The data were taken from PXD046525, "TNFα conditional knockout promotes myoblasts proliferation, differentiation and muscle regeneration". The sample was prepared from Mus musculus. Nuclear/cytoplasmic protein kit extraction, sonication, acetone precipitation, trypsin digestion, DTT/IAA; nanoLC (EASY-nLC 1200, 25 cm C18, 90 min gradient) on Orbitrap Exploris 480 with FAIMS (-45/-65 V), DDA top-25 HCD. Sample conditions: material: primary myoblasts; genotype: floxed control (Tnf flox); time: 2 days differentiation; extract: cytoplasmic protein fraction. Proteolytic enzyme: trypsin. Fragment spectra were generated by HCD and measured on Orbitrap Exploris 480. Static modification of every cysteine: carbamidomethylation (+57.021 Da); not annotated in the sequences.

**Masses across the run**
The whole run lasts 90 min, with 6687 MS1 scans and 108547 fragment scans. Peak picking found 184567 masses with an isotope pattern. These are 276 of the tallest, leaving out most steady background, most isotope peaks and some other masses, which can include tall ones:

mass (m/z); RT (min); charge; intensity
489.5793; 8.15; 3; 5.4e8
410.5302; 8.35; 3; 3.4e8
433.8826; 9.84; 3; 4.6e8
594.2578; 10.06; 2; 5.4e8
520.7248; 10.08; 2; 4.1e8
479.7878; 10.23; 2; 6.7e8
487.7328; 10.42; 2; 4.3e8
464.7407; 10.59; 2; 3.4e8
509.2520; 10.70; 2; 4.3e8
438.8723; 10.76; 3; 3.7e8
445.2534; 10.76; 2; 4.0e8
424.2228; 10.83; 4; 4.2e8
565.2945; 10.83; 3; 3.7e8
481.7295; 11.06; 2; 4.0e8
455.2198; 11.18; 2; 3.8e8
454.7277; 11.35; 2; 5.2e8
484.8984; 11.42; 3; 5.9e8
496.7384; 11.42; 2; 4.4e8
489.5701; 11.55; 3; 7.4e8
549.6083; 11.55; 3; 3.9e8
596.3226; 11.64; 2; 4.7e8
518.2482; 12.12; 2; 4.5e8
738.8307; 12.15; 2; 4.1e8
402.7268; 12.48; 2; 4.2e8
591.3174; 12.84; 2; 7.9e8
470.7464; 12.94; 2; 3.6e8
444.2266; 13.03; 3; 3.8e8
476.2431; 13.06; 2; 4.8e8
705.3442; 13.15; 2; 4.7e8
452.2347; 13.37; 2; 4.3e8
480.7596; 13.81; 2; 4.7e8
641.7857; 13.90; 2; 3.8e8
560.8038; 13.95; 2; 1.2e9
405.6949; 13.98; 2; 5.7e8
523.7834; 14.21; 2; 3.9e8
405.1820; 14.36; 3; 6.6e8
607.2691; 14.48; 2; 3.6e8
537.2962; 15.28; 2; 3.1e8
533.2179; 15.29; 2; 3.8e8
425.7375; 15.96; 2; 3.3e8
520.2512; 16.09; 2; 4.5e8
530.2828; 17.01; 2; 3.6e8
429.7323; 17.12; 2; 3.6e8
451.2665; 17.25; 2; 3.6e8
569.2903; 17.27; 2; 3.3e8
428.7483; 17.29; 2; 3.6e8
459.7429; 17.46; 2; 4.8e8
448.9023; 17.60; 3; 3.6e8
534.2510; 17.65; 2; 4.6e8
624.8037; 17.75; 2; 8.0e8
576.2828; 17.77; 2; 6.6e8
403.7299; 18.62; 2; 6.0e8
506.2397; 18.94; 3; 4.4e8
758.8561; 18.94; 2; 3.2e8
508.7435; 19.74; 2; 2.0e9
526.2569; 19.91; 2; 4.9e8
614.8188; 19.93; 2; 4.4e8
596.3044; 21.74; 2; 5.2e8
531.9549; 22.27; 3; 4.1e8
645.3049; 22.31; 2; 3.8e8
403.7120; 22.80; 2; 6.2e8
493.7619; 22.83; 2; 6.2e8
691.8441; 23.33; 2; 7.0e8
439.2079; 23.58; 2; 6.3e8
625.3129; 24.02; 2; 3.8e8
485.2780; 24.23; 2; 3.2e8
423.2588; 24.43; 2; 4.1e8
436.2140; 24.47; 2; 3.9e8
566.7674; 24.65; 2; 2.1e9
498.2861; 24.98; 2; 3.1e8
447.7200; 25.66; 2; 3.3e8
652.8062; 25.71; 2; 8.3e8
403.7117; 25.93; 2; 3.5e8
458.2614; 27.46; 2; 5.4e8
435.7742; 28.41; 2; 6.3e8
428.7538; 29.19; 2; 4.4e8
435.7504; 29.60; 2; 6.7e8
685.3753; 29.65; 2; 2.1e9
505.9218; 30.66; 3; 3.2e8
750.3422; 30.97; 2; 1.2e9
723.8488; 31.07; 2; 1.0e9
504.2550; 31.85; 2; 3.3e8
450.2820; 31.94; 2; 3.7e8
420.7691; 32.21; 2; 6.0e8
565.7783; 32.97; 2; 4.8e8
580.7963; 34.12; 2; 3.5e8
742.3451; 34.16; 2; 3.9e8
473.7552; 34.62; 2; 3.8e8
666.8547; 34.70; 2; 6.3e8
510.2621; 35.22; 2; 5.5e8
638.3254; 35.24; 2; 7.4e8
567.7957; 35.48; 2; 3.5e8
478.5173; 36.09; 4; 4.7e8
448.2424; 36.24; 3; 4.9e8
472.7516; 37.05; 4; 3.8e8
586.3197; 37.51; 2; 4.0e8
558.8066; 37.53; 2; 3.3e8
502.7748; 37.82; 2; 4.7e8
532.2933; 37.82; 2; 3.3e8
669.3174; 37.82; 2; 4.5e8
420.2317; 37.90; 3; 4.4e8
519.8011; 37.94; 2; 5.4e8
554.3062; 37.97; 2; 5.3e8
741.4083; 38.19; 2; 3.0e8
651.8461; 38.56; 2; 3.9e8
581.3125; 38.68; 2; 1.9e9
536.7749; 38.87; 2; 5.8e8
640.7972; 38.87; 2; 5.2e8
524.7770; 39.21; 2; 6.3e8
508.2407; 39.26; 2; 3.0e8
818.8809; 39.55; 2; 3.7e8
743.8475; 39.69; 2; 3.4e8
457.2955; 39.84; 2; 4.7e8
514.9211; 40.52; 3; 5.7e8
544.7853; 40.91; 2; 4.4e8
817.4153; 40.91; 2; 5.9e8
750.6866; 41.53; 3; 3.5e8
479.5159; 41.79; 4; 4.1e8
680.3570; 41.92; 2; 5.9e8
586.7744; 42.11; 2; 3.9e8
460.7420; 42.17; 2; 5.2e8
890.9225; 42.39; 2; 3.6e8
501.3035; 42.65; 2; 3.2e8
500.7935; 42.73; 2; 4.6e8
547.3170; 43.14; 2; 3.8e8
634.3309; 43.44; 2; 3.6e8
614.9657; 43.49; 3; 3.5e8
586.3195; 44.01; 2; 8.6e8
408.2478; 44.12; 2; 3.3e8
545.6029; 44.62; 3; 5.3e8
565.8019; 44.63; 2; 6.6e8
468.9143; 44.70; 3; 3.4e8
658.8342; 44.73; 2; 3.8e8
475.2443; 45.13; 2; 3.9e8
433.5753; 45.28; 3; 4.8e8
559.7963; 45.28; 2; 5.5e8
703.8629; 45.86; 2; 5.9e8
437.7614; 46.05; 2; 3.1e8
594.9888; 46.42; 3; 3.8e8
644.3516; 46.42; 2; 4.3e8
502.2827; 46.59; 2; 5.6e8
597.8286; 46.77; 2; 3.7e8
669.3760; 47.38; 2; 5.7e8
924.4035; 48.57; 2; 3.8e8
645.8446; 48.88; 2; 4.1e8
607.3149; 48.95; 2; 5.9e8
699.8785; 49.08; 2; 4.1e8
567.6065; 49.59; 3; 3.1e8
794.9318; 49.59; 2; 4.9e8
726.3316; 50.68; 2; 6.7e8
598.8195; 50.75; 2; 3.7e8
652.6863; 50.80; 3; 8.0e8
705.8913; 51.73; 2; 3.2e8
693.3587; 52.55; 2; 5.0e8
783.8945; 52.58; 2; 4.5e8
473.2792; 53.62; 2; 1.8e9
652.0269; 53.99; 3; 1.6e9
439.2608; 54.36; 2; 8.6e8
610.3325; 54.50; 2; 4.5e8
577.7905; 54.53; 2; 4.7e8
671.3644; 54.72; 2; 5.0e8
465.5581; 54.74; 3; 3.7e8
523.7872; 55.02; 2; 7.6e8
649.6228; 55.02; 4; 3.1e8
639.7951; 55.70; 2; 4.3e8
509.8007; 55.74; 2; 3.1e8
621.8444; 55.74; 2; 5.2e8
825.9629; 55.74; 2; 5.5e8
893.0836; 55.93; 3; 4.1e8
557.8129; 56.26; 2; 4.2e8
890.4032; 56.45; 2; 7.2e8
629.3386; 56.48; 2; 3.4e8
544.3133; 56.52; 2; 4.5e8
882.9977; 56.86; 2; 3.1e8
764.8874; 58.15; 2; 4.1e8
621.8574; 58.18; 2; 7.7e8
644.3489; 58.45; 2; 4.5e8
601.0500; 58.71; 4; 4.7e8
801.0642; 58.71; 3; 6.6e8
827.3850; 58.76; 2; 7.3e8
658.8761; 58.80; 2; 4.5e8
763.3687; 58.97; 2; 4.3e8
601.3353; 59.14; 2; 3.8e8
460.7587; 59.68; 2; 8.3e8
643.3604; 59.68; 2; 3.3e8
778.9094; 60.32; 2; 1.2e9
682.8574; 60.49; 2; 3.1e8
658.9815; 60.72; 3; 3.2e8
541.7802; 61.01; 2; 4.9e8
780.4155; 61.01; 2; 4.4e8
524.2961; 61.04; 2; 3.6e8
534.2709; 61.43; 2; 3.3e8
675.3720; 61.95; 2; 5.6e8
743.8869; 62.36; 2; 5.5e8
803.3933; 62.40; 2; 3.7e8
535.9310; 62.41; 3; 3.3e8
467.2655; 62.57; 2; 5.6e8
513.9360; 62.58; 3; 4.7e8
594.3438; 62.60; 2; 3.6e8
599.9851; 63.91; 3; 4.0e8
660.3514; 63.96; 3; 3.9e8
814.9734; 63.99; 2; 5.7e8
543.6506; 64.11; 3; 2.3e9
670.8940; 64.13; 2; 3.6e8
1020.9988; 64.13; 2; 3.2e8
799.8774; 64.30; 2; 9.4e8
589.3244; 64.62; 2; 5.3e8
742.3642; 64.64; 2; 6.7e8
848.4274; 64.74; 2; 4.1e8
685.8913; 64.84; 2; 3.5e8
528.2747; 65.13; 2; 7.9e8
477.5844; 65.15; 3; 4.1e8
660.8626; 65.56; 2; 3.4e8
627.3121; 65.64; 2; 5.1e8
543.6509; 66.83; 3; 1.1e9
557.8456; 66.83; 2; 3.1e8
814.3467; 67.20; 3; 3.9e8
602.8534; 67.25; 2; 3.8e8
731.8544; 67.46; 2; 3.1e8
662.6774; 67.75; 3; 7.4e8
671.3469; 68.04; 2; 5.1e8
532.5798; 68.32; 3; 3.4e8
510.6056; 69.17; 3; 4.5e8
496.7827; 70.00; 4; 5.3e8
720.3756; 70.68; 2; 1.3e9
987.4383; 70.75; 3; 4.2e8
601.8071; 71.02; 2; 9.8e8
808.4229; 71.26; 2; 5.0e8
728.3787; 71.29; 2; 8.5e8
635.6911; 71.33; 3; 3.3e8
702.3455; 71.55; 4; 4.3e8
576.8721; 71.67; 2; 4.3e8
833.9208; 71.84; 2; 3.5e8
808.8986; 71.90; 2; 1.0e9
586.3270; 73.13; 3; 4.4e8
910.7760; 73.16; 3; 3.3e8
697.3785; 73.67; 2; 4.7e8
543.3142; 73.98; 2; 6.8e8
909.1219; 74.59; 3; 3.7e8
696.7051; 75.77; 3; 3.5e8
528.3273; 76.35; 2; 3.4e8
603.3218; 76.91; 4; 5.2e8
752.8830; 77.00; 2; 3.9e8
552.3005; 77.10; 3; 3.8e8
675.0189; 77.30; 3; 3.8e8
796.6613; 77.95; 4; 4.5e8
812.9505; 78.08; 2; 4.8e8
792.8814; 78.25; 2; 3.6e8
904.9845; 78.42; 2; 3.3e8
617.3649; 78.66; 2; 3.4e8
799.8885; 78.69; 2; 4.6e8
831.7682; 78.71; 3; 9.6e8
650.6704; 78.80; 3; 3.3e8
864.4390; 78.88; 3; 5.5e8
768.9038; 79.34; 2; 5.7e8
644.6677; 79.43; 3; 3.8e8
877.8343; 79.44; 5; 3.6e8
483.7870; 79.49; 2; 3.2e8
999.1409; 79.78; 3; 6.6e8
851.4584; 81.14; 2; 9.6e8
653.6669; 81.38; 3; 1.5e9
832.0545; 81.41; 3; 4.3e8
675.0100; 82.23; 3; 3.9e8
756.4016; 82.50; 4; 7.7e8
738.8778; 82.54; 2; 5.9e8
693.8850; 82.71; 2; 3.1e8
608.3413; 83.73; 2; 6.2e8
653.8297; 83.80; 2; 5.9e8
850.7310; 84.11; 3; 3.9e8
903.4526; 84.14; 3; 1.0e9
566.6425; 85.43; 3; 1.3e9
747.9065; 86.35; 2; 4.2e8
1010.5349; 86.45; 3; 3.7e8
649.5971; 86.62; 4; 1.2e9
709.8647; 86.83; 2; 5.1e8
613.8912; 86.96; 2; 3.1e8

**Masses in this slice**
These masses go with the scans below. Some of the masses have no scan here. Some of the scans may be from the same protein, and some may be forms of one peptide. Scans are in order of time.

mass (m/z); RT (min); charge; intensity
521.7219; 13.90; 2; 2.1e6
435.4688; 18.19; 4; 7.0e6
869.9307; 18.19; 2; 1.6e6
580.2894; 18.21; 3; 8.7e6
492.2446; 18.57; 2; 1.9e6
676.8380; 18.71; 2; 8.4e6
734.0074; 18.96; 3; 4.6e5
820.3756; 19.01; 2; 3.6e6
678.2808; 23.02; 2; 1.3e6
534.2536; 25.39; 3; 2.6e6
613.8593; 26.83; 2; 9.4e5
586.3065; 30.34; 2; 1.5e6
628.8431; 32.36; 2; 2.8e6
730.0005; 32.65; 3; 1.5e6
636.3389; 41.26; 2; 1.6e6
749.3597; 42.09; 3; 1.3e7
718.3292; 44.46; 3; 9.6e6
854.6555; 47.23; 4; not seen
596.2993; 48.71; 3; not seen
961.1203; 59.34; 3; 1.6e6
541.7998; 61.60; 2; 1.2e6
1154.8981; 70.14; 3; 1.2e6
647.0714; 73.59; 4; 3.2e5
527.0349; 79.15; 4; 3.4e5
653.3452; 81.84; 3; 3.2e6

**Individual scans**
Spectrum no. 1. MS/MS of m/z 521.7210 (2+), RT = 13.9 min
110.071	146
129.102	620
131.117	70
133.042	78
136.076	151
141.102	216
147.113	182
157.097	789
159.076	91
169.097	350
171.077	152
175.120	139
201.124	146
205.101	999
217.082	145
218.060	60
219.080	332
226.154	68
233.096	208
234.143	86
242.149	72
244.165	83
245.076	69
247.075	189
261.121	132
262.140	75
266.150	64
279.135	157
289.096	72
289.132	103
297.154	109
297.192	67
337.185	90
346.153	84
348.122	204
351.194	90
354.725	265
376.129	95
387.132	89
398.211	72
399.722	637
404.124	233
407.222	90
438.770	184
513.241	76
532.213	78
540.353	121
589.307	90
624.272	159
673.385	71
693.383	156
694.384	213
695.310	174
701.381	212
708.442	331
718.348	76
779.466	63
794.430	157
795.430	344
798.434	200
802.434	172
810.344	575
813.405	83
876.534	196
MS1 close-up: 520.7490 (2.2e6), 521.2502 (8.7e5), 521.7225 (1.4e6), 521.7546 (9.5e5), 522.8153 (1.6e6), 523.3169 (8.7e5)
Leading candidate: TMDAGCKPY
Match confidence: confident, 98%
Peak identities: 133.042 is imm(C(cam)) | 136.076 is imm(Y) | 205.101 is a_2 | 233.096 is b_2 | 261.121 is y_2-18 | 279.135 is y_2 | 289.096 is internal AGC | 346.153 is internal GCK | 348.122 is b_3 | 404.124 is internal DAGC | 407.222 is y_3 | 624.272 is y_5 | 695.310 is y_6 | 810.344 is y_7

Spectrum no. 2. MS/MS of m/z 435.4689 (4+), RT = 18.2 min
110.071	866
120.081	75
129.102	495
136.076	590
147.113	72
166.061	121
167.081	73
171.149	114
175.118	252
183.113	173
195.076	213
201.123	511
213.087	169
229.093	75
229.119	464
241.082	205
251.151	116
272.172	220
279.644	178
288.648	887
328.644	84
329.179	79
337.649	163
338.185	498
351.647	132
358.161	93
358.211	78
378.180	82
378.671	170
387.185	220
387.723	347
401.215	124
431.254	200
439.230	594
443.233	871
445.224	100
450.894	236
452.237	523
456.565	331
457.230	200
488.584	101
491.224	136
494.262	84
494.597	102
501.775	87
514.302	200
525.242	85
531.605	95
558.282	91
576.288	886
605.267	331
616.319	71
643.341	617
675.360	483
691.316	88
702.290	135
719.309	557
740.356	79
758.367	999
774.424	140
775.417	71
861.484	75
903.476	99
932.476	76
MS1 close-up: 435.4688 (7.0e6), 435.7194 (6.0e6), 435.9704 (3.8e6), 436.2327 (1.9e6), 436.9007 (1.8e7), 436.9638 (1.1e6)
Leading candidate: EEIHNNVEVVHTYR
Match confidence: confident, 99%
Peak identities: 110.071 is imm(H) | 136.076 is imm(Y) | 175.118 is y_1 | 201.123 is internal VE-28 | 229.093 is internal NN | 229.119 is internal VE | 241.082 is b_2-18 | 251.151 is internal IH | 279.644 is y_4-18^2 | 288.648 is y_4^2 | 329.179 is y_5-18^2 | 338.185 is y_2 | 387.723 is y_6^2 | 439.230 is y_3 | 443.233 is y_7-18^2 | 452.237 is y_7^2 | 456.565 is y_11^3 | 491.224 is b_4-18 | 494.262 is y_12^3 | 494.597 is y_12^3 M+1 | 501.775 is y_8^2 | 558.282 is y_4-18 | 576.288 is y_4 | 605.267 is b_5-18 | 675.360 is y_5 | 719.309 is b_6-18 | 774.424 is y_6 | 903.476 is y_7

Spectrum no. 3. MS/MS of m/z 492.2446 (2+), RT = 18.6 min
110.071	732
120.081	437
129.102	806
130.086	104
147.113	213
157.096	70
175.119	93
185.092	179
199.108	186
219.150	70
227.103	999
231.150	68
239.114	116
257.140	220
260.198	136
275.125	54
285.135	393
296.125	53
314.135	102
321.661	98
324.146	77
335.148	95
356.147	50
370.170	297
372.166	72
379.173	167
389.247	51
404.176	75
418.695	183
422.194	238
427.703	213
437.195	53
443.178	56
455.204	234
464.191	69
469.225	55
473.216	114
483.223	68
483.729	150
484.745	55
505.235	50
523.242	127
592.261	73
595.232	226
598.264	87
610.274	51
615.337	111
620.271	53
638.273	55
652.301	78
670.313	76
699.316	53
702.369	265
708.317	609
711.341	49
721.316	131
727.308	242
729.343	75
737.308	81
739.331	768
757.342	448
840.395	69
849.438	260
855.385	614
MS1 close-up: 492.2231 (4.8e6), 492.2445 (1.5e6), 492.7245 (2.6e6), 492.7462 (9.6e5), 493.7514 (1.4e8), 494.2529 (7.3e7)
Leading candidate: KFLMECR
Match confidence: confident, 99%
Peak identities: 120.081 is imm(F) | 175.119 is y_1 | 335.148 is y_2 | 389.247 is b_3 | 464.191 is y_3 | 483.729 is prec-17^2 | 595.232 is y_4 | 708.317 is y_5 | 855.385 is y_6

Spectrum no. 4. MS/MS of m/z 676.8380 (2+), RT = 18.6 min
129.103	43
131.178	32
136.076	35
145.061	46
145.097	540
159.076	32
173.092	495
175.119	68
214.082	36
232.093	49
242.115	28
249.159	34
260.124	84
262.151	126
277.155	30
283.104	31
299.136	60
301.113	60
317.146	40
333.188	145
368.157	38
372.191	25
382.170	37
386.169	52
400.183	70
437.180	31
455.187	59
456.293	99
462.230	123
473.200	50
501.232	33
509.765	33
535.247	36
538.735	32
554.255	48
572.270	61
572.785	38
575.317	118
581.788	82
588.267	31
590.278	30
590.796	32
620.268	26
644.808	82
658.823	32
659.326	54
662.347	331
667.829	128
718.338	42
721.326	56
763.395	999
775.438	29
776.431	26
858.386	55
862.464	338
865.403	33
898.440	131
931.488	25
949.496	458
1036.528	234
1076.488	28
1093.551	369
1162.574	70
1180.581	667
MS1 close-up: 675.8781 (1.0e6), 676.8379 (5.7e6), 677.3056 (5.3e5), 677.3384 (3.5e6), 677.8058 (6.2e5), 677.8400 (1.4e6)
Leading candidate: TASGSSVTSLEGTR
Match confidence: confident, 99%
Peak identities: 145.061 is internal SG | 145.097 is a_2 | 159.076 is internal AS | 173.092 is b_2 | 175.119 is y_1 | 214.082 is internal SGS-18 | 232.093 is internal SGS | 242.115 is b_3-18 | 260.124 is b_3 | 299.136 is b_4-18 | 317.146 is b_4 | 333.188 is y_3 | 386.169 is b_5-18 | 462.230 is y_4 | 473.200 is b_6-18 | 509.765 is y_10-18^2 | 572.270 is b_7-18 | 575.317 is y_5 | 581.788 is y_12-18^2 | 590.278 is b_7 | 590.796 is y_12^2 | 662.347 is y_6 | 667.829 is prec-18^2 | 763.395 is y_7 | 862.464 is y_8 | 931.488 is y_9-18 | 949.496 is y_9 | 1036.528 is y_10 | 1093.551 is y_11 | 1162.574 is y_12-18 | 1180.581 is y_12

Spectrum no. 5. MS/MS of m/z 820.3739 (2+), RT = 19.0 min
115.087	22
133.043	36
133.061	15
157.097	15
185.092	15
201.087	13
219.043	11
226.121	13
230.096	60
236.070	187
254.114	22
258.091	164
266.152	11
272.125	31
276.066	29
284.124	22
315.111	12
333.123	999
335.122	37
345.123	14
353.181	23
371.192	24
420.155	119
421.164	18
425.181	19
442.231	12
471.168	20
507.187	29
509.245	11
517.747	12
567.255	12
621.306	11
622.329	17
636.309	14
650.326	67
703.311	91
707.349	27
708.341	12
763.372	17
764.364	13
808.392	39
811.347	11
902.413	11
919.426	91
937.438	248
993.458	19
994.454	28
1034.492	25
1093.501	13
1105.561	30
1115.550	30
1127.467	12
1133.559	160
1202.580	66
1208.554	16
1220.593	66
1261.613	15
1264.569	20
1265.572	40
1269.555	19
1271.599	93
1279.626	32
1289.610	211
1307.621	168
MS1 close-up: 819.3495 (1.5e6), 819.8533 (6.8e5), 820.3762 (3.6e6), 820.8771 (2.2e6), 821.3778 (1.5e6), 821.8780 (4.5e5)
Leading candidate: EAAVAAHGTEPVSSPCG
Match confidence: confident, 99%
Peak identities: 133.043 is imm(C(cam)) | 157.097 is internal SP-28 | 185.092 is internal SP | 201.087 is b_2 | 230.096 is internal PC-28 | 236.070 is y_2 | 254.114 is b_3-18 | 258.091 is internal PC | 272.125 is b_3 | 315.111 is y_3-18 | 333.123 is y_3 | 345.123 is internal SPC | 353.181 is b_4-18 | 371.192 is b_4 | 420.155 is y_4 | 425.181 is internal HGTE | 442.231 is b_5 | 507.187 is y_5 | 517.747 is b_11^2 | 622.329 is a_7 | 650.326 is b_7 | 703.311 is y_7 | 707.349 is b_8 | 808.392 is b_9 | 919.426 is b_10-18 | 937.438 is b_10 | 1034.492 is b_11 | 1105.561 is a_12 | 1115.550 is b_12-18 | 1133.559 is b_12 | 1202.580 is b_13-18 | 1220.593 is b_13 | 1269.555 is y_13 | 1279.626 is a_14 | 1289.610 is b_14-18 | 1307.621 is b_14

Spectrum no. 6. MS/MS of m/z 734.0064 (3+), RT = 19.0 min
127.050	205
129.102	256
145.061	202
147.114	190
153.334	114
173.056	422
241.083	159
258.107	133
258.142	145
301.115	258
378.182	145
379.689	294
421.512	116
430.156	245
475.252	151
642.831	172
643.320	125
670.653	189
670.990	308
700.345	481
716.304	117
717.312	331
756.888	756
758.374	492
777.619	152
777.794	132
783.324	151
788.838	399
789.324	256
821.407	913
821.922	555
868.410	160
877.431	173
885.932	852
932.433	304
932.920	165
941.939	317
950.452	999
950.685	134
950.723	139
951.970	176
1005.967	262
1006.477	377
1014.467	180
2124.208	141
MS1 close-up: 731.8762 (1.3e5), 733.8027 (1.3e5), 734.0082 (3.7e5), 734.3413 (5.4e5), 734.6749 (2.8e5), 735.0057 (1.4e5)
Leading candidate: GDQEEELDRPVSSPGEAEQK
Match confidence: confident, 99%
Peak identities: 129.102 is y_1-18 | 145.061 is a_2 | 147.114 is y_1 | 173.056 is b_2 | 258.107 is internal QE | 258.142 is y_2-17 | 301.115 is b_3 | 379.689 is y_7^2 | 430.156 is b_4 | 475.252 is y_4 | 642.831 is y_12^2 | 700.345 is y_13^2 | 756.888 is y_14^2 | 758.374 is y_7 | 783.324 is b_7-18 | 821.407 is y_15^2 | 885.932 is y_16^2 | 932.433 is y_9 | 941.939 is y_17-17^2 | 950.452 is y_17^2 | 1005.967 is y_18-17^2 | 1006.477 is y_18-17^2 M+1

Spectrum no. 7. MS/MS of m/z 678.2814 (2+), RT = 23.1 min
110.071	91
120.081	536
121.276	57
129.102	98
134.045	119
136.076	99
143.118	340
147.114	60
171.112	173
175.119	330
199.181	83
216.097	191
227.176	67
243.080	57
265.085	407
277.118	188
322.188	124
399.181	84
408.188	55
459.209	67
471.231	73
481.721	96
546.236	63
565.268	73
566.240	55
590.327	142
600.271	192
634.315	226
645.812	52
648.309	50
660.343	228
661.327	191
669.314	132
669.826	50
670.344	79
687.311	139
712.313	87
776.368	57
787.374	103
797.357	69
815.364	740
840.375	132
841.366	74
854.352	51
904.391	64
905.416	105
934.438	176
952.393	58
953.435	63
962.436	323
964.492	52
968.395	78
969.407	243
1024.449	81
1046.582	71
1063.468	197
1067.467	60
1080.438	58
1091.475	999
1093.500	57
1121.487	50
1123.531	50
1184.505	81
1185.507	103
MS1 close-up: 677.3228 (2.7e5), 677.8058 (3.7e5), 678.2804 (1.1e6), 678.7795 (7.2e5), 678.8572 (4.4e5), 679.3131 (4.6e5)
Leading candidate: RAGGEESQFEMD
Match confidence: confident, 99%
Peak identities: 120.081 is imm(F) | 134.045 is y_1 | 216.097 is internal SQ | 265.085 is y_2 | 277.118 is internal FE | 399.181 is b_8-18^2 | 408.188 is b_8^2 | 471.231 is b_5 | 481.721 is b_9^2 | 546.236 is b_10^2 | 600.271 is b_6 | 687.311 is b_7 | 787.374 is a_8 | 797.357 is b_8-18 | 815.364 is b_8 | 934.438 is a_9 | 962.436 is b_9 | 1091.475 is b_10

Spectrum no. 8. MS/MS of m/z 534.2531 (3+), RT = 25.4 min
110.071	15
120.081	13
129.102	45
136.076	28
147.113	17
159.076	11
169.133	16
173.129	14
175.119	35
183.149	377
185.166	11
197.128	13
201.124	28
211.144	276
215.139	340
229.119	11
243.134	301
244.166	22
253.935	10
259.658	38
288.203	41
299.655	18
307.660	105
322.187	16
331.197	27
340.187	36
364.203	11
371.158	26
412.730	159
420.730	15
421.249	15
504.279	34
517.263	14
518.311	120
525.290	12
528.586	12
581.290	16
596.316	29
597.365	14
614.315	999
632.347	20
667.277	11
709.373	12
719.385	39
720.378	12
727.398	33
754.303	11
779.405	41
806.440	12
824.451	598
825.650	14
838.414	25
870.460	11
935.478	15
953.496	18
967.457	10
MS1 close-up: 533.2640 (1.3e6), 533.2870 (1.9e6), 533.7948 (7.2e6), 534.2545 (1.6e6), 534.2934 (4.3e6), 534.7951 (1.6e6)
Leading candidate: MKDYESQSNPVFR
Match confidence: fairly confident, 90%
Peak identities: 120.081 is imm(F) | 136.076 is imm(Y) | 175.119 is y_1 | 259.658 is y_4^2 | 322.187 is y_2 | 421.249 is y_3 | 518.311 is y_4 | 528.586 is prec-17^3 | 632.347 is y_5 | 667.277 is b_5 | 719.385 is y_6 | 754.303 is b_6
Probably co-isolated: IEPIPGESPK (2+), giving 147.113 is y_1 | 243.134 is b_2 | 244.166 is y_2 | 331.197 is y_3 | 340.187 is b_3 | 517.263 is y_5 | 614.315 is y_6 | 727.398 is y_7 | 824.451 is y_8 | 953.496 is y_9

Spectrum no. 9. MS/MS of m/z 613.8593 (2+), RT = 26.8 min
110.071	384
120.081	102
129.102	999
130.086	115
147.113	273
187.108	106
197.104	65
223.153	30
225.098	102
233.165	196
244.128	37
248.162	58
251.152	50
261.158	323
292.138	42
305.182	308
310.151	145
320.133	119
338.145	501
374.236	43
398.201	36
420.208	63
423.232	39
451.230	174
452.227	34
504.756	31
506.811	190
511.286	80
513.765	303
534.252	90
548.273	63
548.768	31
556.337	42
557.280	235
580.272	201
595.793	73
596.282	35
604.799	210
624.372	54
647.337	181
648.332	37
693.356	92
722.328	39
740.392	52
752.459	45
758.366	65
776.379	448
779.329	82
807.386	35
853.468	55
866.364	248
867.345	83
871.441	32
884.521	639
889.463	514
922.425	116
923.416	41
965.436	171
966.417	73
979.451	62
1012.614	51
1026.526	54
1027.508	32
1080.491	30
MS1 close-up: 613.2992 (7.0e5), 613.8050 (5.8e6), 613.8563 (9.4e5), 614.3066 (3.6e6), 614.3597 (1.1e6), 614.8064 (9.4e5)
Leading candidate: DVKPSNVLINK
Match confidence: confident, 99%
Peak identities: 129.102 is y_1-18 | 130.086 is y_1-17 | 147.113 is y_1 | 187.108 is a_2 | 244.128 is y_2-17 | 261.158 is y_2 | 374.236 is y_3 | 398.201 is internal PSNV | 506.811 is y_9^2 | 511.286 is internal PSNVL | 556.337 is y_10^2 | 624.372 is internal PSNVLI | 740.392 is b_7 | 853.468 is b_8 | 884.521 is y_8 | 1012.614 is y_9
Probably co-isolated: LFVSGACDASAK (2+), giving 305.182 is y_3 | 779.329 is y_8 | 866.364 is y_9 | 965.436 is y_10

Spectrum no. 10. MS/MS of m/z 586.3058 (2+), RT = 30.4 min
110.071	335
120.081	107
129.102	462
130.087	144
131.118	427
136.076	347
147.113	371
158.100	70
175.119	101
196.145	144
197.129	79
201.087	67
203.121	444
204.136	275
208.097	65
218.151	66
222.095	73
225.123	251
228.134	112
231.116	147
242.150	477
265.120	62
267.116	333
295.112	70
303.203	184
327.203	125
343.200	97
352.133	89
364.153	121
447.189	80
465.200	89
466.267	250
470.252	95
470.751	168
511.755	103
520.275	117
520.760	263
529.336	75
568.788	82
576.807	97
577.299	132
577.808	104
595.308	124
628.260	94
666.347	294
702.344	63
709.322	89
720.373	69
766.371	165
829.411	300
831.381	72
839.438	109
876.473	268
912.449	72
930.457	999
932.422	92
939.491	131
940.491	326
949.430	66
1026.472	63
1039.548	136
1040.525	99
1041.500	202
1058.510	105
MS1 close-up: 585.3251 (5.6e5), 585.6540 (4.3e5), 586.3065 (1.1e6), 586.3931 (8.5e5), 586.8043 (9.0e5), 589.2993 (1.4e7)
Leading candidate: IQTYAEYVGK
Match confidence: confident, 99%
Peak identities: 129.102 is y_1-18 | 130.087 is y_1-17 | 136.076 is imm(Y) | 147.113 is y_1 | 201.087 is internal AE | 204.136 is y_2 | 225.123 is b_2-17 | 242.150 is b_2 | 265.120 is internal TY | 303.203 is y_3 | 343.200 is b_3 | 364.153 is internal YAE | 465.200 is internal TYAE | 466.267 is y_4 | 520.760 is y_9-18^2 | 577.299 is b_5 | 595.308 is y_5 | 666.347 is y_6 | 829.411 is y_7 | 912.449 is y_8-18 | 930.457 is y_8 | 1041.500 is y_9-17 | 1058.510 is y_9

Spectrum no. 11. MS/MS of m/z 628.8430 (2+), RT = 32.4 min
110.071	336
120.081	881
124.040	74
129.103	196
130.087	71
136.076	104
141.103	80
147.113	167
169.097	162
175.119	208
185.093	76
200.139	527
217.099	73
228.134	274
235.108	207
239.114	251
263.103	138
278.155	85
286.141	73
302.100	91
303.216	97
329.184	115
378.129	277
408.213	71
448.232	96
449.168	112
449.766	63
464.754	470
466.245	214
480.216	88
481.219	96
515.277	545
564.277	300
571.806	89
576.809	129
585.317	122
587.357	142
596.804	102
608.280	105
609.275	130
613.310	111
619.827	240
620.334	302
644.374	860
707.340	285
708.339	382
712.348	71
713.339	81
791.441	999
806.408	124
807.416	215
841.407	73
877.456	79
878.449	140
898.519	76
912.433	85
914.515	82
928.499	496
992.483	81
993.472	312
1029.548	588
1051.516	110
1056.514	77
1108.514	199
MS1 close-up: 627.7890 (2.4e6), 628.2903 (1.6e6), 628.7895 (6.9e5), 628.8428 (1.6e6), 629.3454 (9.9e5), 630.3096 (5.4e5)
Leading candidate: NITHFGPTTLR
Match confidence: confident, 99%
Peak identities: 110.071 is imm(H) | 120.081 is imm(F) | 175.119 is y_1 | 200.139 is a_2 | 228.134 is b_2 | 239.114 is internal TH | 329.184 is b_3 | 448.232 is b_4-18 | 464.754 is y_8^2 | 466.245 is b_4 | 515.277 is y_9^2 | 585.317 is a_5 | 587.357 is y_5 | 613.310 is b_5 | 620.334 is prec-17^2 | 644.374 is y_6 | 791.441 is y_7 | 928.499 is y_8 | 1029.548 is y_9
Probably co-isolated: FDDAVVQSDMK (2+), giving 147.113 is y_1 | 263.103 is b_2 | 278.155 is y_2 | 378.129 is b_3 | 449.168 is b_4 | 480.216 is y_4 | 707.340 is y_6 | 806.408 is y_7

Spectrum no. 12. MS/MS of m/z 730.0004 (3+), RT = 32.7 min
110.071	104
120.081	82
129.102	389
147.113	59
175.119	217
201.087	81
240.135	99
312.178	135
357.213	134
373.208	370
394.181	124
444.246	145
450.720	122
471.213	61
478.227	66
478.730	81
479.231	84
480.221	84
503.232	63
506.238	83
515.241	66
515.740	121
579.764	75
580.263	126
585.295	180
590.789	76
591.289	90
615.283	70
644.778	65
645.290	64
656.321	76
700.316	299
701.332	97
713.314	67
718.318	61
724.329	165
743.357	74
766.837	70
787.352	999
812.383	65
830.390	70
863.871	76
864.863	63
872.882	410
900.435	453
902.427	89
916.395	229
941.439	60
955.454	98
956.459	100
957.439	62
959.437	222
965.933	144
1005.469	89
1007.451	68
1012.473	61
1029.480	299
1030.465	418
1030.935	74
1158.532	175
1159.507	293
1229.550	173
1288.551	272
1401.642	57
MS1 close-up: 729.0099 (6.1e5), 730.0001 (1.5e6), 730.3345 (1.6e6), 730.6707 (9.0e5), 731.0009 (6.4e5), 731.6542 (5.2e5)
Leading candidate: KEVSPDSSEAEELSDCLHR
Match confidence: confident, 99%
Peak identities: 110.071 is imm(H) | 175.119 is y_1 | 201.087 is internal EA | 240.135 is b_2-18 | 312.178 is y_2 | 357.213 is b_3 | 394.181 is y_6^2 | 444.246 is b_4 | 450.720 is y_7^2 | 471.213 is b_9-18^2 | 480.221 is b_9^2 | 506.238 is y_8-18^2 | 515.241 is y_8^2 | 515.740 is b_10^2 | 579.764 is y_9^2 | 580.263 is b_11^2 | 585.295 is y_4 | 615.283 is y_10^2 | 644.778 is b_12^2 | 656.321 is b_6 | 700.316 is y_5 | 701.332 is b_13^2 | 724.329 is prec-17^3 | 743.357 is b_7 | 766.837 is y_13^2 | 787.352 is y_6 | 812.383 is b_8-18 | 830.390 is b_8 | 863.871 is y_15-18^2 | 872.882 is y_15^2 | 900.435 is y_7 | 916.395 is y_16^2 | 941.439 is b_9-18 | 959.437 is b_9 | 965.933 is y_17^2 | 1007.451 is b_18^2 | 1012.473 is b_10-18 | 1029.480 is y_8 | 1030.465 is b_10 | 1158.532 is y_9 | 1159.507 is b_11 | 1229.550 is y_10 | 1288.551 is b_12 | 1401.642 is b_13

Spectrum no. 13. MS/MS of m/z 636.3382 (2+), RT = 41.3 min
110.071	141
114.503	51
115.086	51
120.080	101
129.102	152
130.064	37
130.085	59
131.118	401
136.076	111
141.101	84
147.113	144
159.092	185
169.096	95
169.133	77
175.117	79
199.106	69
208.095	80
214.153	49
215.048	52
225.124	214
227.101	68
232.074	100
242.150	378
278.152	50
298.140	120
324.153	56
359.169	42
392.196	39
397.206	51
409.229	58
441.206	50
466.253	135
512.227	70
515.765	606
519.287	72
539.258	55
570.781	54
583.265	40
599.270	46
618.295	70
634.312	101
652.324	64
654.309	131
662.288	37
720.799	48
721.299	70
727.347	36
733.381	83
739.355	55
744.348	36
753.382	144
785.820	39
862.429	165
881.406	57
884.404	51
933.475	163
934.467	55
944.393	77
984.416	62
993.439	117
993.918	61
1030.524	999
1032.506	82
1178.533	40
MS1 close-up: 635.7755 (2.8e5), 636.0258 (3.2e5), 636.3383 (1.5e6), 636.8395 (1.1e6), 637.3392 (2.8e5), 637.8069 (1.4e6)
Leading candidate: LQPAEVDAAVMK
Match confidence: confident, 99%
Peak identities: 129.102 is y_1-18 | 130.085 is y_1-17 | 141.101 is internal PA-28 | 147.113 is y_1 | 169.096 is internal PA | 214.153 is a_2 | 225.124 is b_2-17 | 242.150 is b_2 | 278.152 is y_2 | 298.140 is internal PAE | 397.206 is internal PAEV | 515.765 is y_10^2 | 519.287 is y_5 | 570.781 is y_11-18^2 | 634.312 is y_6 | 733.381 is y_7 | 753.382 is b_7 | 862.429 is y_8 | 933.475 is y_9 | 1030.524 is y_10

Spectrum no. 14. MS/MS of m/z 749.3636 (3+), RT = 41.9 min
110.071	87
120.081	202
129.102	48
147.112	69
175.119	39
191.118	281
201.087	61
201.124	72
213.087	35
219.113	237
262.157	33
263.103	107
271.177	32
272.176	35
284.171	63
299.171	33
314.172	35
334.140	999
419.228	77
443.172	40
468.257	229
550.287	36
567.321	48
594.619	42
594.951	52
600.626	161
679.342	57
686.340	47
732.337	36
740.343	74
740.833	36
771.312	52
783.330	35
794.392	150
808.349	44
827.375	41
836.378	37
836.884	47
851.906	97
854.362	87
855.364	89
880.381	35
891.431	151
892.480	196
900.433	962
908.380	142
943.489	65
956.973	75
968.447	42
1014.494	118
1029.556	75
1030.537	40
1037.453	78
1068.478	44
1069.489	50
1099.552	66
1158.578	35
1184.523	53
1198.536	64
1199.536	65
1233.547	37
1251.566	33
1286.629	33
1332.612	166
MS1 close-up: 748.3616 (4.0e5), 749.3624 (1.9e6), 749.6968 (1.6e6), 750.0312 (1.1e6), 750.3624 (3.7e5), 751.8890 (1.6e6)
Leading candidate: AFDLPDTEAQEHPEVVPSHK
Match confidence: confident, 99%
Peak identities: 110.071 is imm(H) | 120.081 is imm(F) | 129.102 is y_1-18 | 147.112 is y_1 | 191.118 is a_2 | 213.087 is internal PD | 219.113 is b_2 | 263.103 is internal FD | 284.171 is y_2 | 334.140 is b_3 | 468.257 is y_4 | 567.321 is y_5 | 679.342 is y_12^2 | 794.392 is y_14^2 | 851.906 is y_15^2 | 891.431 is y_16-18^2 | 892.480 is y_8 | 900.433 is y_16^2 | 956.973 is y_17^2 | 1014.494 is y_18^2 | 1029.556 is y_9 | 1158.578 is y_10 | 1199.536 is b_11-18 | 1286.629 is y_11
Probably co-isolated: AELFTQSCADLDK (2+), giving 201.087 is b_2 | 314.172 is b_3 | 808.349 is y_7 | 1037.453 is y_9 | 1184.523 is y_10

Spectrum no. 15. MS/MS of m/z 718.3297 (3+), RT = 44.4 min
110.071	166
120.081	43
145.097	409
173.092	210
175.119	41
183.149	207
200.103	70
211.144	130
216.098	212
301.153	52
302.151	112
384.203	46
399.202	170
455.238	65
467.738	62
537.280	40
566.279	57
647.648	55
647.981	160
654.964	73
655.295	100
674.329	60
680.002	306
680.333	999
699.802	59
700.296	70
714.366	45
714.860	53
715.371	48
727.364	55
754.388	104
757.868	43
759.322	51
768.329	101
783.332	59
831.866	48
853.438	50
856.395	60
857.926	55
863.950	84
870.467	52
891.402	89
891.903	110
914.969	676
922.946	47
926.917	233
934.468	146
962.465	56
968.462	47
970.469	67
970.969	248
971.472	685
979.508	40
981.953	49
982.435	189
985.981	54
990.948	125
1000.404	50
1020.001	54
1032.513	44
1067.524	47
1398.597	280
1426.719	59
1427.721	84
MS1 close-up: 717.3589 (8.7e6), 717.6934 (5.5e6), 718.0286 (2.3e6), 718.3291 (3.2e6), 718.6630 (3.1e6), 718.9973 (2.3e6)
Leading candidate: TAQAFVHPSDQDEGRDPPW
Match confidence: confident, 99%
Peak identities: 110.071 is imm(H) | 120.081 is imm(F) | 145.097 is a_2 | 173.092 is b_2 | 301.153 is b_3 | 302.151 is y_2 | 384.203 is internal FVH | 399.202 is y_3 | 455.238 is internal AFVH | 699.802 is y_12^2 | 727.364 is y_6 | 759.322 is y_13-18^2 | 768.329 is y_13^2 | 856.395 is y_7 | 891.402 is y_15^2 | 891.903 is y_15^2 M+1 | 926.917 is y_16^2 | 981.953 is y_17-18^2 | 982.435 is y_17-17^2 | 990.948 is y_17^2 | 1398.597 is y_12

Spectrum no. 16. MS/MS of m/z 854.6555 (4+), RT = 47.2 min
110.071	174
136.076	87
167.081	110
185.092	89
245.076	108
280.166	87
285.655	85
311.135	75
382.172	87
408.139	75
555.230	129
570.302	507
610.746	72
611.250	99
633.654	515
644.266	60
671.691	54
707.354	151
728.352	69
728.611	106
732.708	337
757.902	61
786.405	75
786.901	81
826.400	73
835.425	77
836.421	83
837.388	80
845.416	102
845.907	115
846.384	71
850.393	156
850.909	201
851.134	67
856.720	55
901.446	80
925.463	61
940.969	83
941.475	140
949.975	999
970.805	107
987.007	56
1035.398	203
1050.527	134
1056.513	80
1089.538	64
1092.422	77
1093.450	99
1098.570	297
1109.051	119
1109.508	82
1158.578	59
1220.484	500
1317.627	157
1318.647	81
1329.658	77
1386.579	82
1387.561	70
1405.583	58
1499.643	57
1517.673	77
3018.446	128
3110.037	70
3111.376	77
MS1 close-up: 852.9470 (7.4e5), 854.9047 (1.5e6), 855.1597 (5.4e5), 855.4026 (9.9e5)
Leading candidate: DEYVHDFEGQPSLPTEGHSIQTIQHPPSNR
Match confidence: fairly confident, 90%
Peak identities: 110.071 is imm(H) | 136.076 is imm(Y) | 167.081 is internal PS-18 | 185.092 is internal PS | 245.076 is b_2 | 285.655 is y_5^2 | 408.139 is b_3 | 570.302 is y_5 | 610.746 is b_10^2 | 611.250 is b_10^2 M+1 | 633.654 is y_17^3 | 644.266 is b_5 | 707.354 is y_6 | 732.708 is y_20^3 | 757.902 is y_13^2 | 786.405 is y_14^2 | 786.901 is y_14^2 M+1 | 835.425 is y_7 | 850.393 is prec-17^4 | 901.446 is y_16^2 | 940.969 is y_17-18^2 | 941.475 is y_17-17^2 | 949.975 is y_17^2 | 1035.398 is b_8 | 1089.538 is y_20-18^2 | 1092.422 is b_9 | 1098.570 is y_20^2 | 1220.484 is b_10 | 1386.579 is b_12-18 | 1387.561 is b_12-17 | 1499.643 is b_13-18 | 1517.673 is b_13

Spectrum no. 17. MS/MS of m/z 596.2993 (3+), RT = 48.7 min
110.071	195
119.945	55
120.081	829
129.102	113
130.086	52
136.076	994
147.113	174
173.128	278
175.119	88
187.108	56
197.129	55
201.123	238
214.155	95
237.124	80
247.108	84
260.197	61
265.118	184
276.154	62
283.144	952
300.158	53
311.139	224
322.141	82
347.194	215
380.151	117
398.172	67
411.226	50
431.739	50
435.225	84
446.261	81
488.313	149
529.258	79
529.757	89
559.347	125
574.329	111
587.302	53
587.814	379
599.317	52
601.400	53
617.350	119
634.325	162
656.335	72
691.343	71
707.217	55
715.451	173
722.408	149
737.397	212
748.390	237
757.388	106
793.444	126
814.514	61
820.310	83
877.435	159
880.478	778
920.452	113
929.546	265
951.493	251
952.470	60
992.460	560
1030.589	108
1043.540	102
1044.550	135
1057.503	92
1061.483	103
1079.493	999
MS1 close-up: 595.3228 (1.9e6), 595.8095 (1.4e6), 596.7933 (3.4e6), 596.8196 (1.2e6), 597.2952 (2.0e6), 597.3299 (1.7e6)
Leading candidate: EYLNPLHYTGPPTER
Match confidence: confident, 99%
Peak identities: 110.071 is imm(H) | 136.076 is imm(Y) | 175.119 is y_1 | 265.118 is a_2 | 300.158 is y_5^2 | 529.258 is y_9^2 | 529.757 is y_9^2 M+1 | 599.317 is y_5 | 634.325 is y_11^2 | 656.335 is y_6 | 691.343 is y_12^2 | 757.388 is y_7 | 920.452 is y_8 | 1057.503 is y_9
Probably co-isolated: ISDEMEDIIK (2+), giving 147.113 is y_1 | 201.123 is b_2 | 260.197 is y_2 | 617.350 is y_5 | 748.390 is y_6 | 877.435 is y_7 | 992.460 is y_8 | 1079.493 is y_9

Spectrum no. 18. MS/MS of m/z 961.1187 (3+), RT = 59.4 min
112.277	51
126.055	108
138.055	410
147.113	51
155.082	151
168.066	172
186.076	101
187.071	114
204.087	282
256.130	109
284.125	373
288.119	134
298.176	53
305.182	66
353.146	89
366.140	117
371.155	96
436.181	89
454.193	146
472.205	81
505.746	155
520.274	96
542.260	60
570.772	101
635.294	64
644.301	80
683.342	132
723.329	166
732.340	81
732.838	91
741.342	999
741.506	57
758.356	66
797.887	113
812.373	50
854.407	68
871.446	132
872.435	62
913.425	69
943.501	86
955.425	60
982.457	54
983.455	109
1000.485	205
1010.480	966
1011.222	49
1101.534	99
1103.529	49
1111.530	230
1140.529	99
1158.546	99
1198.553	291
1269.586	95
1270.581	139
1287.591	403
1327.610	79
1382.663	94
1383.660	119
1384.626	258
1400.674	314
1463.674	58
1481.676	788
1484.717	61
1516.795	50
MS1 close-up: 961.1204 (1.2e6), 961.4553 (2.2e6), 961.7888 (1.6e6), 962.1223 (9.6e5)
Leading candidate: SPIMNTNLETGELPGESTPTEYSQSAK
Match confidence: confident, 99%
Peak identities: 147.113 is y_1 | 155.082 is internal PG | 187.071 is internal GE | 284.125 is internal PGE | 288.119 is internal ETG | 298.176 is b_3 | 305.182 is y_3 | 371.155 is internal PGES | 472.205 is internal PGEST | 505.746 is y_9^2 | 520.274 is y_5 | 644.301 is b_6 | 683.342 is y_6 | 732.340 is y_14-18^2 | 732.838 is y_14-17^2 | 741.342 is y_14^2 | 758.356 is b_7 | 797.887 is y_15^2 | 812.373 is y_7 | 854.407 is b_8-17 | 871.446 is b_8 | 913.425 is y_8 | 982.457 is b_9-18 | 983.455 is b_9-17 | 1000.485 is b_9 | 1010.480 is y_9 | 1101.534 is b_10 | 1111.530 is y_10 | 1140.529 is b_11-18 | 1158.546 is b_11 | 1198.553 is y_11 | 1269.586 is b_12-18 | 1270.581 is b_12-17 | 1287.591 is b_12 | 1327.610 is y_12 | 1382.663 is b_13-18 | 1383.660 is b_13-17 | 1384.626 is y_13 | 1400.674 is b_13 | 1463.674 is y_14-18 | 1481.676 is y_14

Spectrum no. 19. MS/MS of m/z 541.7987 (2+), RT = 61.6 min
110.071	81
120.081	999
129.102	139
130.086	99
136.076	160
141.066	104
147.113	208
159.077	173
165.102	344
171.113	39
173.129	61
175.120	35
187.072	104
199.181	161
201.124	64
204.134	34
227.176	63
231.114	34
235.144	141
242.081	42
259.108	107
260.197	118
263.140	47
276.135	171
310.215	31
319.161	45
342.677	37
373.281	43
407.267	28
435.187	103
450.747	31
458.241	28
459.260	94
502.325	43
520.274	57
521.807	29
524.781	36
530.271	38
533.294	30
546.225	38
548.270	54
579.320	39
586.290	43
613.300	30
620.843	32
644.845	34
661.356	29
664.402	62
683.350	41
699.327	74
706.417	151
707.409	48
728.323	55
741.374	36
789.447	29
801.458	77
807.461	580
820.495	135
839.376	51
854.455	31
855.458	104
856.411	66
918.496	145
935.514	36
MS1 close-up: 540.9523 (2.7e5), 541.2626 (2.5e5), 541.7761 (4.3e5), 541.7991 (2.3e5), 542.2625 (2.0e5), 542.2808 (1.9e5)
Leading candidate: FQTGFEILK
Match confidence: confident, 99%
Peak identities: 120.081 is imm(F) | 129.102 is y_1-18 | 130.086 is y_1-17 | 141.066 is internal TG-18 | 147.113 is y_1 | 159.077 is internal TG | 199.181 is internal IL-28 | 227.176 is internal IL | 259.108 is b_2-17 | 260.197 is y_2 | 276.135 is b_2 | 373.281 is y_3 | 435.187 is internal TGFE | 459.260 is y_8-18^2 | 502.325 is y_4 | 706.417 is y_6 | 789.447 is y_7-18 | 807.461 is y_7 | 918.496 is y_8-17 | 935.514 is y_8

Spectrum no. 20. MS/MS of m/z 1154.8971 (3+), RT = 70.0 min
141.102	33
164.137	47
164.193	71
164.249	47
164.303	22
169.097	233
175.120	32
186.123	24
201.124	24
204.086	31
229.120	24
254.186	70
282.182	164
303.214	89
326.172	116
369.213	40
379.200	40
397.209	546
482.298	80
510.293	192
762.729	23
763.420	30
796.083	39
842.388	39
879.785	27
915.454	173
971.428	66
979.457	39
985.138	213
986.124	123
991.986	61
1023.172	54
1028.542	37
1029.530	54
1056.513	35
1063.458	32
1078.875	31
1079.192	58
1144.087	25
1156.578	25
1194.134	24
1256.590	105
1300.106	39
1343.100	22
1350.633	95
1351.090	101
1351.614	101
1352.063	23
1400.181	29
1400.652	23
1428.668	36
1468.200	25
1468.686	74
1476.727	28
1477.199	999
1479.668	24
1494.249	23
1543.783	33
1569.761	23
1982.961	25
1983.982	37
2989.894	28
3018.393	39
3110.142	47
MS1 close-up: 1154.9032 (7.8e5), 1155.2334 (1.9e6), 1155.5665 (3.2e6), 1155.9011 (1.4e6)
Leading candidate: DLPAIPGVTSPTSDEPPMQASQSQLPSSPEDKR
Match confidence: confident, 99%
Peak identities: 141.102 is internal PA-28 | 169.097 is internal PA | 175.120 is y_1 | 201.124 is a_2 | 229.120 is b_2 | 282.182 is internal LPA | 303.214 is y_2 | 326.172 is b_3 | 369.213 is a_4 | 379.200 is b_4-18 | 397.209 is b_4 | 482.298 is a_5 | 510.293 is b_5 | 915.454 is y_8 | 991.986 is y_18^2 | 1028.542 is y_9 | 1056.513 is y_19^2 | 1256.590 is y_23^2 | 1300.106 is y_24^2 | 1350.633 is y_25^2 | 1428.668 is y_27^2 | 1468.200 is y_28-18^2 | 1468.686 is y_28-17^2 | 1477.199 is y_28^2 | 1982.961 is y_18

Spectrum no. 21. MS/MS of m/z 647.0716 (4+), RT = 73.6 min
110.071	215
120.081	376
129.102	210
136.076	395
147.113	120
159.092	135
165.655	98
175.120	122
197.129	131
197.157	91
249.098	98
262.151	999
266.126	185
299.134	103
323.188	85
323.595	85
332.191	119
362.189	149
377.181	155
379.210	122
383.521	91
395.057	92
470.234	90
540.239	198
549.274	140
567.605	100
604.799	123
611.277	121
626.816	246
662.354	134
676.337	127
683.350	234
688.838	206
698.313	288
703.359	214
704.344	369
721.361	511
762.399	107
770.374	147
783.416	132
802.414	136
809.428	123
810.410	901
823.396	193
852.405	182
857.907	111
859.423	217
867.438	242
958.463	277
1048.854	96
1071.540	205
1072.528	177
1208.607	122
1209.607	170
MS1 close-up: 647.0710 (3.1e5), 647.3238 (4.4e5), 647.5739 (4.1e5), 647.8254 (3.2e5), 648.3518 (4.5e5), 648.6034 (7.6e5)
Leading candidate: QHILNDMNPSNLHLFISAYN[+0.9840]SR
Match confidence: confident, 99%
Peak identities: 110.071 is imm(H) | 120.081 is imm(F) | 136.076 is imm(Y) | 175.120 is y_1 | 249.098 is b_2-17 | 262.151 is y_2 | 266.126 is b_2 | 299.134 is internal NPS | 362.189 is b_3-17 | 377.181 is y_3 | 379.210 is b_3 | 540.239 is y_4 | 549.274 is internal PSNLH | 604.799 is y_10^2 | 611.277 is y_5 | 698.313 is y_6 | 703.359 is b_6-18 | 704.344 is b_6-17 | 721.361 is b_6 | 810.410 is y_14^2 | 852.405 is b_7 | 867.438 is y_15^2 | 958.463 is y_8 | 1071.540 is y_9 | 1208.607 is y_10 | 1209.607 is y_10 M+1

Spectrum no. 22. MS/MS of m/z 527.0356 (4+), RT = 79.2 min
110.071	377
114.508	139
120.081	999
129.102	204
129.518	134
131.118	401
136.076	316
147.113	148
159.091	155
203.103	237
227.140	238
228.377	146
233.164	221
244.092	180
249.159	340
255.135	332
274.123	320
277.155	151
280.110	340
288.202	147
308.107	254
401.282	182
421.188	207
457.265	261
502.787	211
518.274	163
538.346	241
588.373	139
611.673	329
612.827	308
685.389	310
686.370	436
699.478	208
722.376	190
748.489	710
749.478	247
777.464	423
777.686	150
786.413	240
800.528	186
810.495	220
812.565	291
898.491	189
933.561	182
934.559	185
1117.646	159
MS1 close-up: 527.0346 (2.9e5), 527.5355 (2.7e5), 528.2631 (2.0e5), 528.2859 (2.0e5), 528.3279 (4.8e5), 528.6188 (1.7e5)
Leading candidate: ICFLMAHDALNAPLHILR
Match confidence: confident, 99%
Peak identities: 110.071 is imm(H) | 120.081 is imm(F) | 274.123 is b_2 | 288.202 is y_2 | 401.282 is y_3 | 421.188 is b_3 | 457.265 is y_12^3 | 538.346 is y_4 | 685.389 is y_12^2 | 748.489 is y_6 | 786.413 is y_14^2 | 933.561 is y_8 | 934.559 is y_8 M+1

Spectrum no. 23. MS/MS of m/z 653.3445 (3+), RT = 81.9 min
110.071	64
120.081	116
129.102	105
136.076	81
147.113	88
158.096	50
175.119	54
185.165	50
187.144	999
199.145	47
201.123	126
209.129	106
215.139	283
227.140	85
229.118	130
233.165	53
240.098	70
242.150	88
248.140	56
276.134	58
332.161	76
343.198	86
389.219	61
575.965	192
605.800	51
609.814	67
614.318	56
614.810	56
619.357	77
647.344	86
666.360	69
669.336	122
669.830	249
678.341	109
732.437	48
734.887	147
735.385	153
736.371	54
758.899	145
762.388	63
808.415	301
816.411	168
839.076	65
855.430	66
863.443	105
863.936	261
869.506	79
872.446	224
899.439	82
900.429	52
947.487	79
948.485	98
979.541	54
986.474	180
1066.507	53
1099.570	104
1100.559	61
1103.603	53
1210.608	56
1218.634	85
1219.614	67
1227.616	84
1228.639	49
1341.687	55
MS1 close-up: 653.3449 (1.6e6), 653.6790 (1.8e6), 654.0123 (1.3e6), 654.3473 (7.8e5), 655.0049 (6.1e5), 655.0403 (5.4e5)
Leading candidate: TLQFIQQLSHDLMQQK
Match confidence: confident, 99%
Peak identities: 110.071 is imm(H) | 120.081 is imm(F) | 129.102 is y_1-18 | 147.113 is y_1 | 187.144 is a_2 | 201.123 is internal LS | 215.139 is b_2 | 242.150 is internal LQ | 248.140 is internal QF-28 | 276.134 is internal QF | 343.198 is b_3 | 389.219 is internal LQF | 605.800 is y_10-17^2 | 614.318 is y_10^2 | 669.336 is y_11-18^2 | 669.830 is y_11-17^2 | 678.341 is y_11^2 | 734.887 is y_12^2 | 735.385 is y_12^2 M+1 | 762.388 is y_6 | 808.415 is y_13^2 | 863.443 is y_14-18^2 | 863.936 is y_14-17^2 | 872.446 is y_14^2 | 899.439 is y_7 | 986.474 is y_8 | 1099.570 is y_9 | 1210.608 is y_10-17 | 1227.616 is y_10
Probably co-isolated: LDVDGQIDSFHLFLSPR (3+), giving 175.119 is y_1 | 229.118 is b_2 | 619.357 is y_5 | 732.437 is y_6 | 869.506 is y_7 | 1103.603 is y_9 | 1218.634 is y_10

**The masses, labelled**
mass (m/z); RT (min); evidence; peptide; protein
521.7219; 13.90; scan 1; TMDAGCKPY; Map2k3
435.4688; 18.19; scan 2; EEIHNNVEVVHTYR; Ndrg1
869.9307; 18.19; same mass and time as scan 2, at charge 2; EEIHNNVEVVHTYR; Ndrg1
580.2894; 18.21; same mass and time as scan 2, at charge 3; EEIHNNVEVVHTYR; Ndrg1
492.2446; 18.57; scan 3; KFLMECR; Eif4ebp1
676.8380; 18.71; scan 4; TASGSSVTSLEGTR; Ndrg1
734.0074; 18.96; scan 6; GDQEEELDRPVSSPGEAEQK; Zzef1
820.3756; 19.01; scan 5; EAAVAAHGTEPVSSPCG; Clcc1
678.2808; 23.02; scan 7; RAGGEESQFEMD; Eif4ebp1
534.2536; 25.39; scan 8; MKDYESQSNPVFR; Clcc1
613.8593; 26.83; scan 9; DVKPSNVLINK; Map2k3
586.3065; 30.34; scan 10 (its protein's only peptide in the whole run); IQTYAEYVGK; Parn (rests on one peptide)
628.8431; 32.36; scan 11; NITHFGPTTLR; Thumpd3
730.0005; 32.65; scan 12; KEVSPDSSEAEELSDCLHR; Clcc1
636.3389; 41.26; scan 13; LQPAEVDAAVMK; Zzef1
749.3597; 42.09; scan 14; AFDLPDTEAQEHPEVVPSHK; Clcc1
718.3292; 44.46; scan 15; TAQAFVHPSDQDEGRDPPW; Thumpd3
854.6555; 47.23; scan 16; DEYVHDFEGQPSLPTEGHSIQTIQHPPSNR; Smad4
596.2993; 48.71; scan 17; EYLNPLHYTGPPTER; Btaf1
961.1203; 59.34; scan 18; SPIMNTNLETGELPGESTPTEYSQSAK; Clcc1
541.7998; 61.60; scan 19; FQTGFEILK; Zzef1
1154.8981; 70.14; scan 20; DLPAIPGVTSPTSDEPPMQASQSQLPSSPEDKR; Eif4ebp1
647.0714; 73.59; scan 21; QHILNDMNPSNLHLFISAYN[+0.9840]SR; Ndrg1
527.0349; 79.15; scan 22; ICFLMAHDALNAPLHILR; Zzef1
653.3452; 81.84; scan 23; TLQFIQQLSHDLMQQK; Zzef1

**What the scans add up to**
- Scans 1 and 9: 2 peptides of Dual specificity mitogen-activated protein kinase kinase 3 (Map2k3, O09110). These scans cover residues 190-200 and 222-230 of its 347 residues.
- Scans 2, 4 and 21: 3 peptides of Protein NDRG1 (Ndrg1, Q62433). These scans cover residues 199-234 and 328-341 of its 394 residues.
- Scans 3, 7 and 20: 3 peptides of Eukaryotic translation initiation factor 4E-binding protein 1 (Eif4ebp1, Q60876). These scans cover residues 56-62 and 73-116 of its 117 residues.
- Scans 5, 8, 12, 14 and 18: 5 peptides of Chloride channel CLIC-like protein 1 (Clcc1, Q99LI2). These scans cover residues 52-70, 86-98, 439-485 and 523-539 of its 539 residues.
- Scans 6, 13, 19, 22 and 23: 5 peptides of Zinc finger ZZ-type and EF-hand domain-containing protein 1 (Zzef1, Q5SSH7). These scans cover residues 735-750, 2139-2150, 2395-2414, 2428-2445 and 2765-2773 of its 2924 residues.
- Scans 11 and 15: 2 peptides of tRNA (guanine(6)-N(2))-methyltransferase THUMP3 (Thumpd3, P97770). These scans cover residues 296-306 and 487-505 of its 505 residues.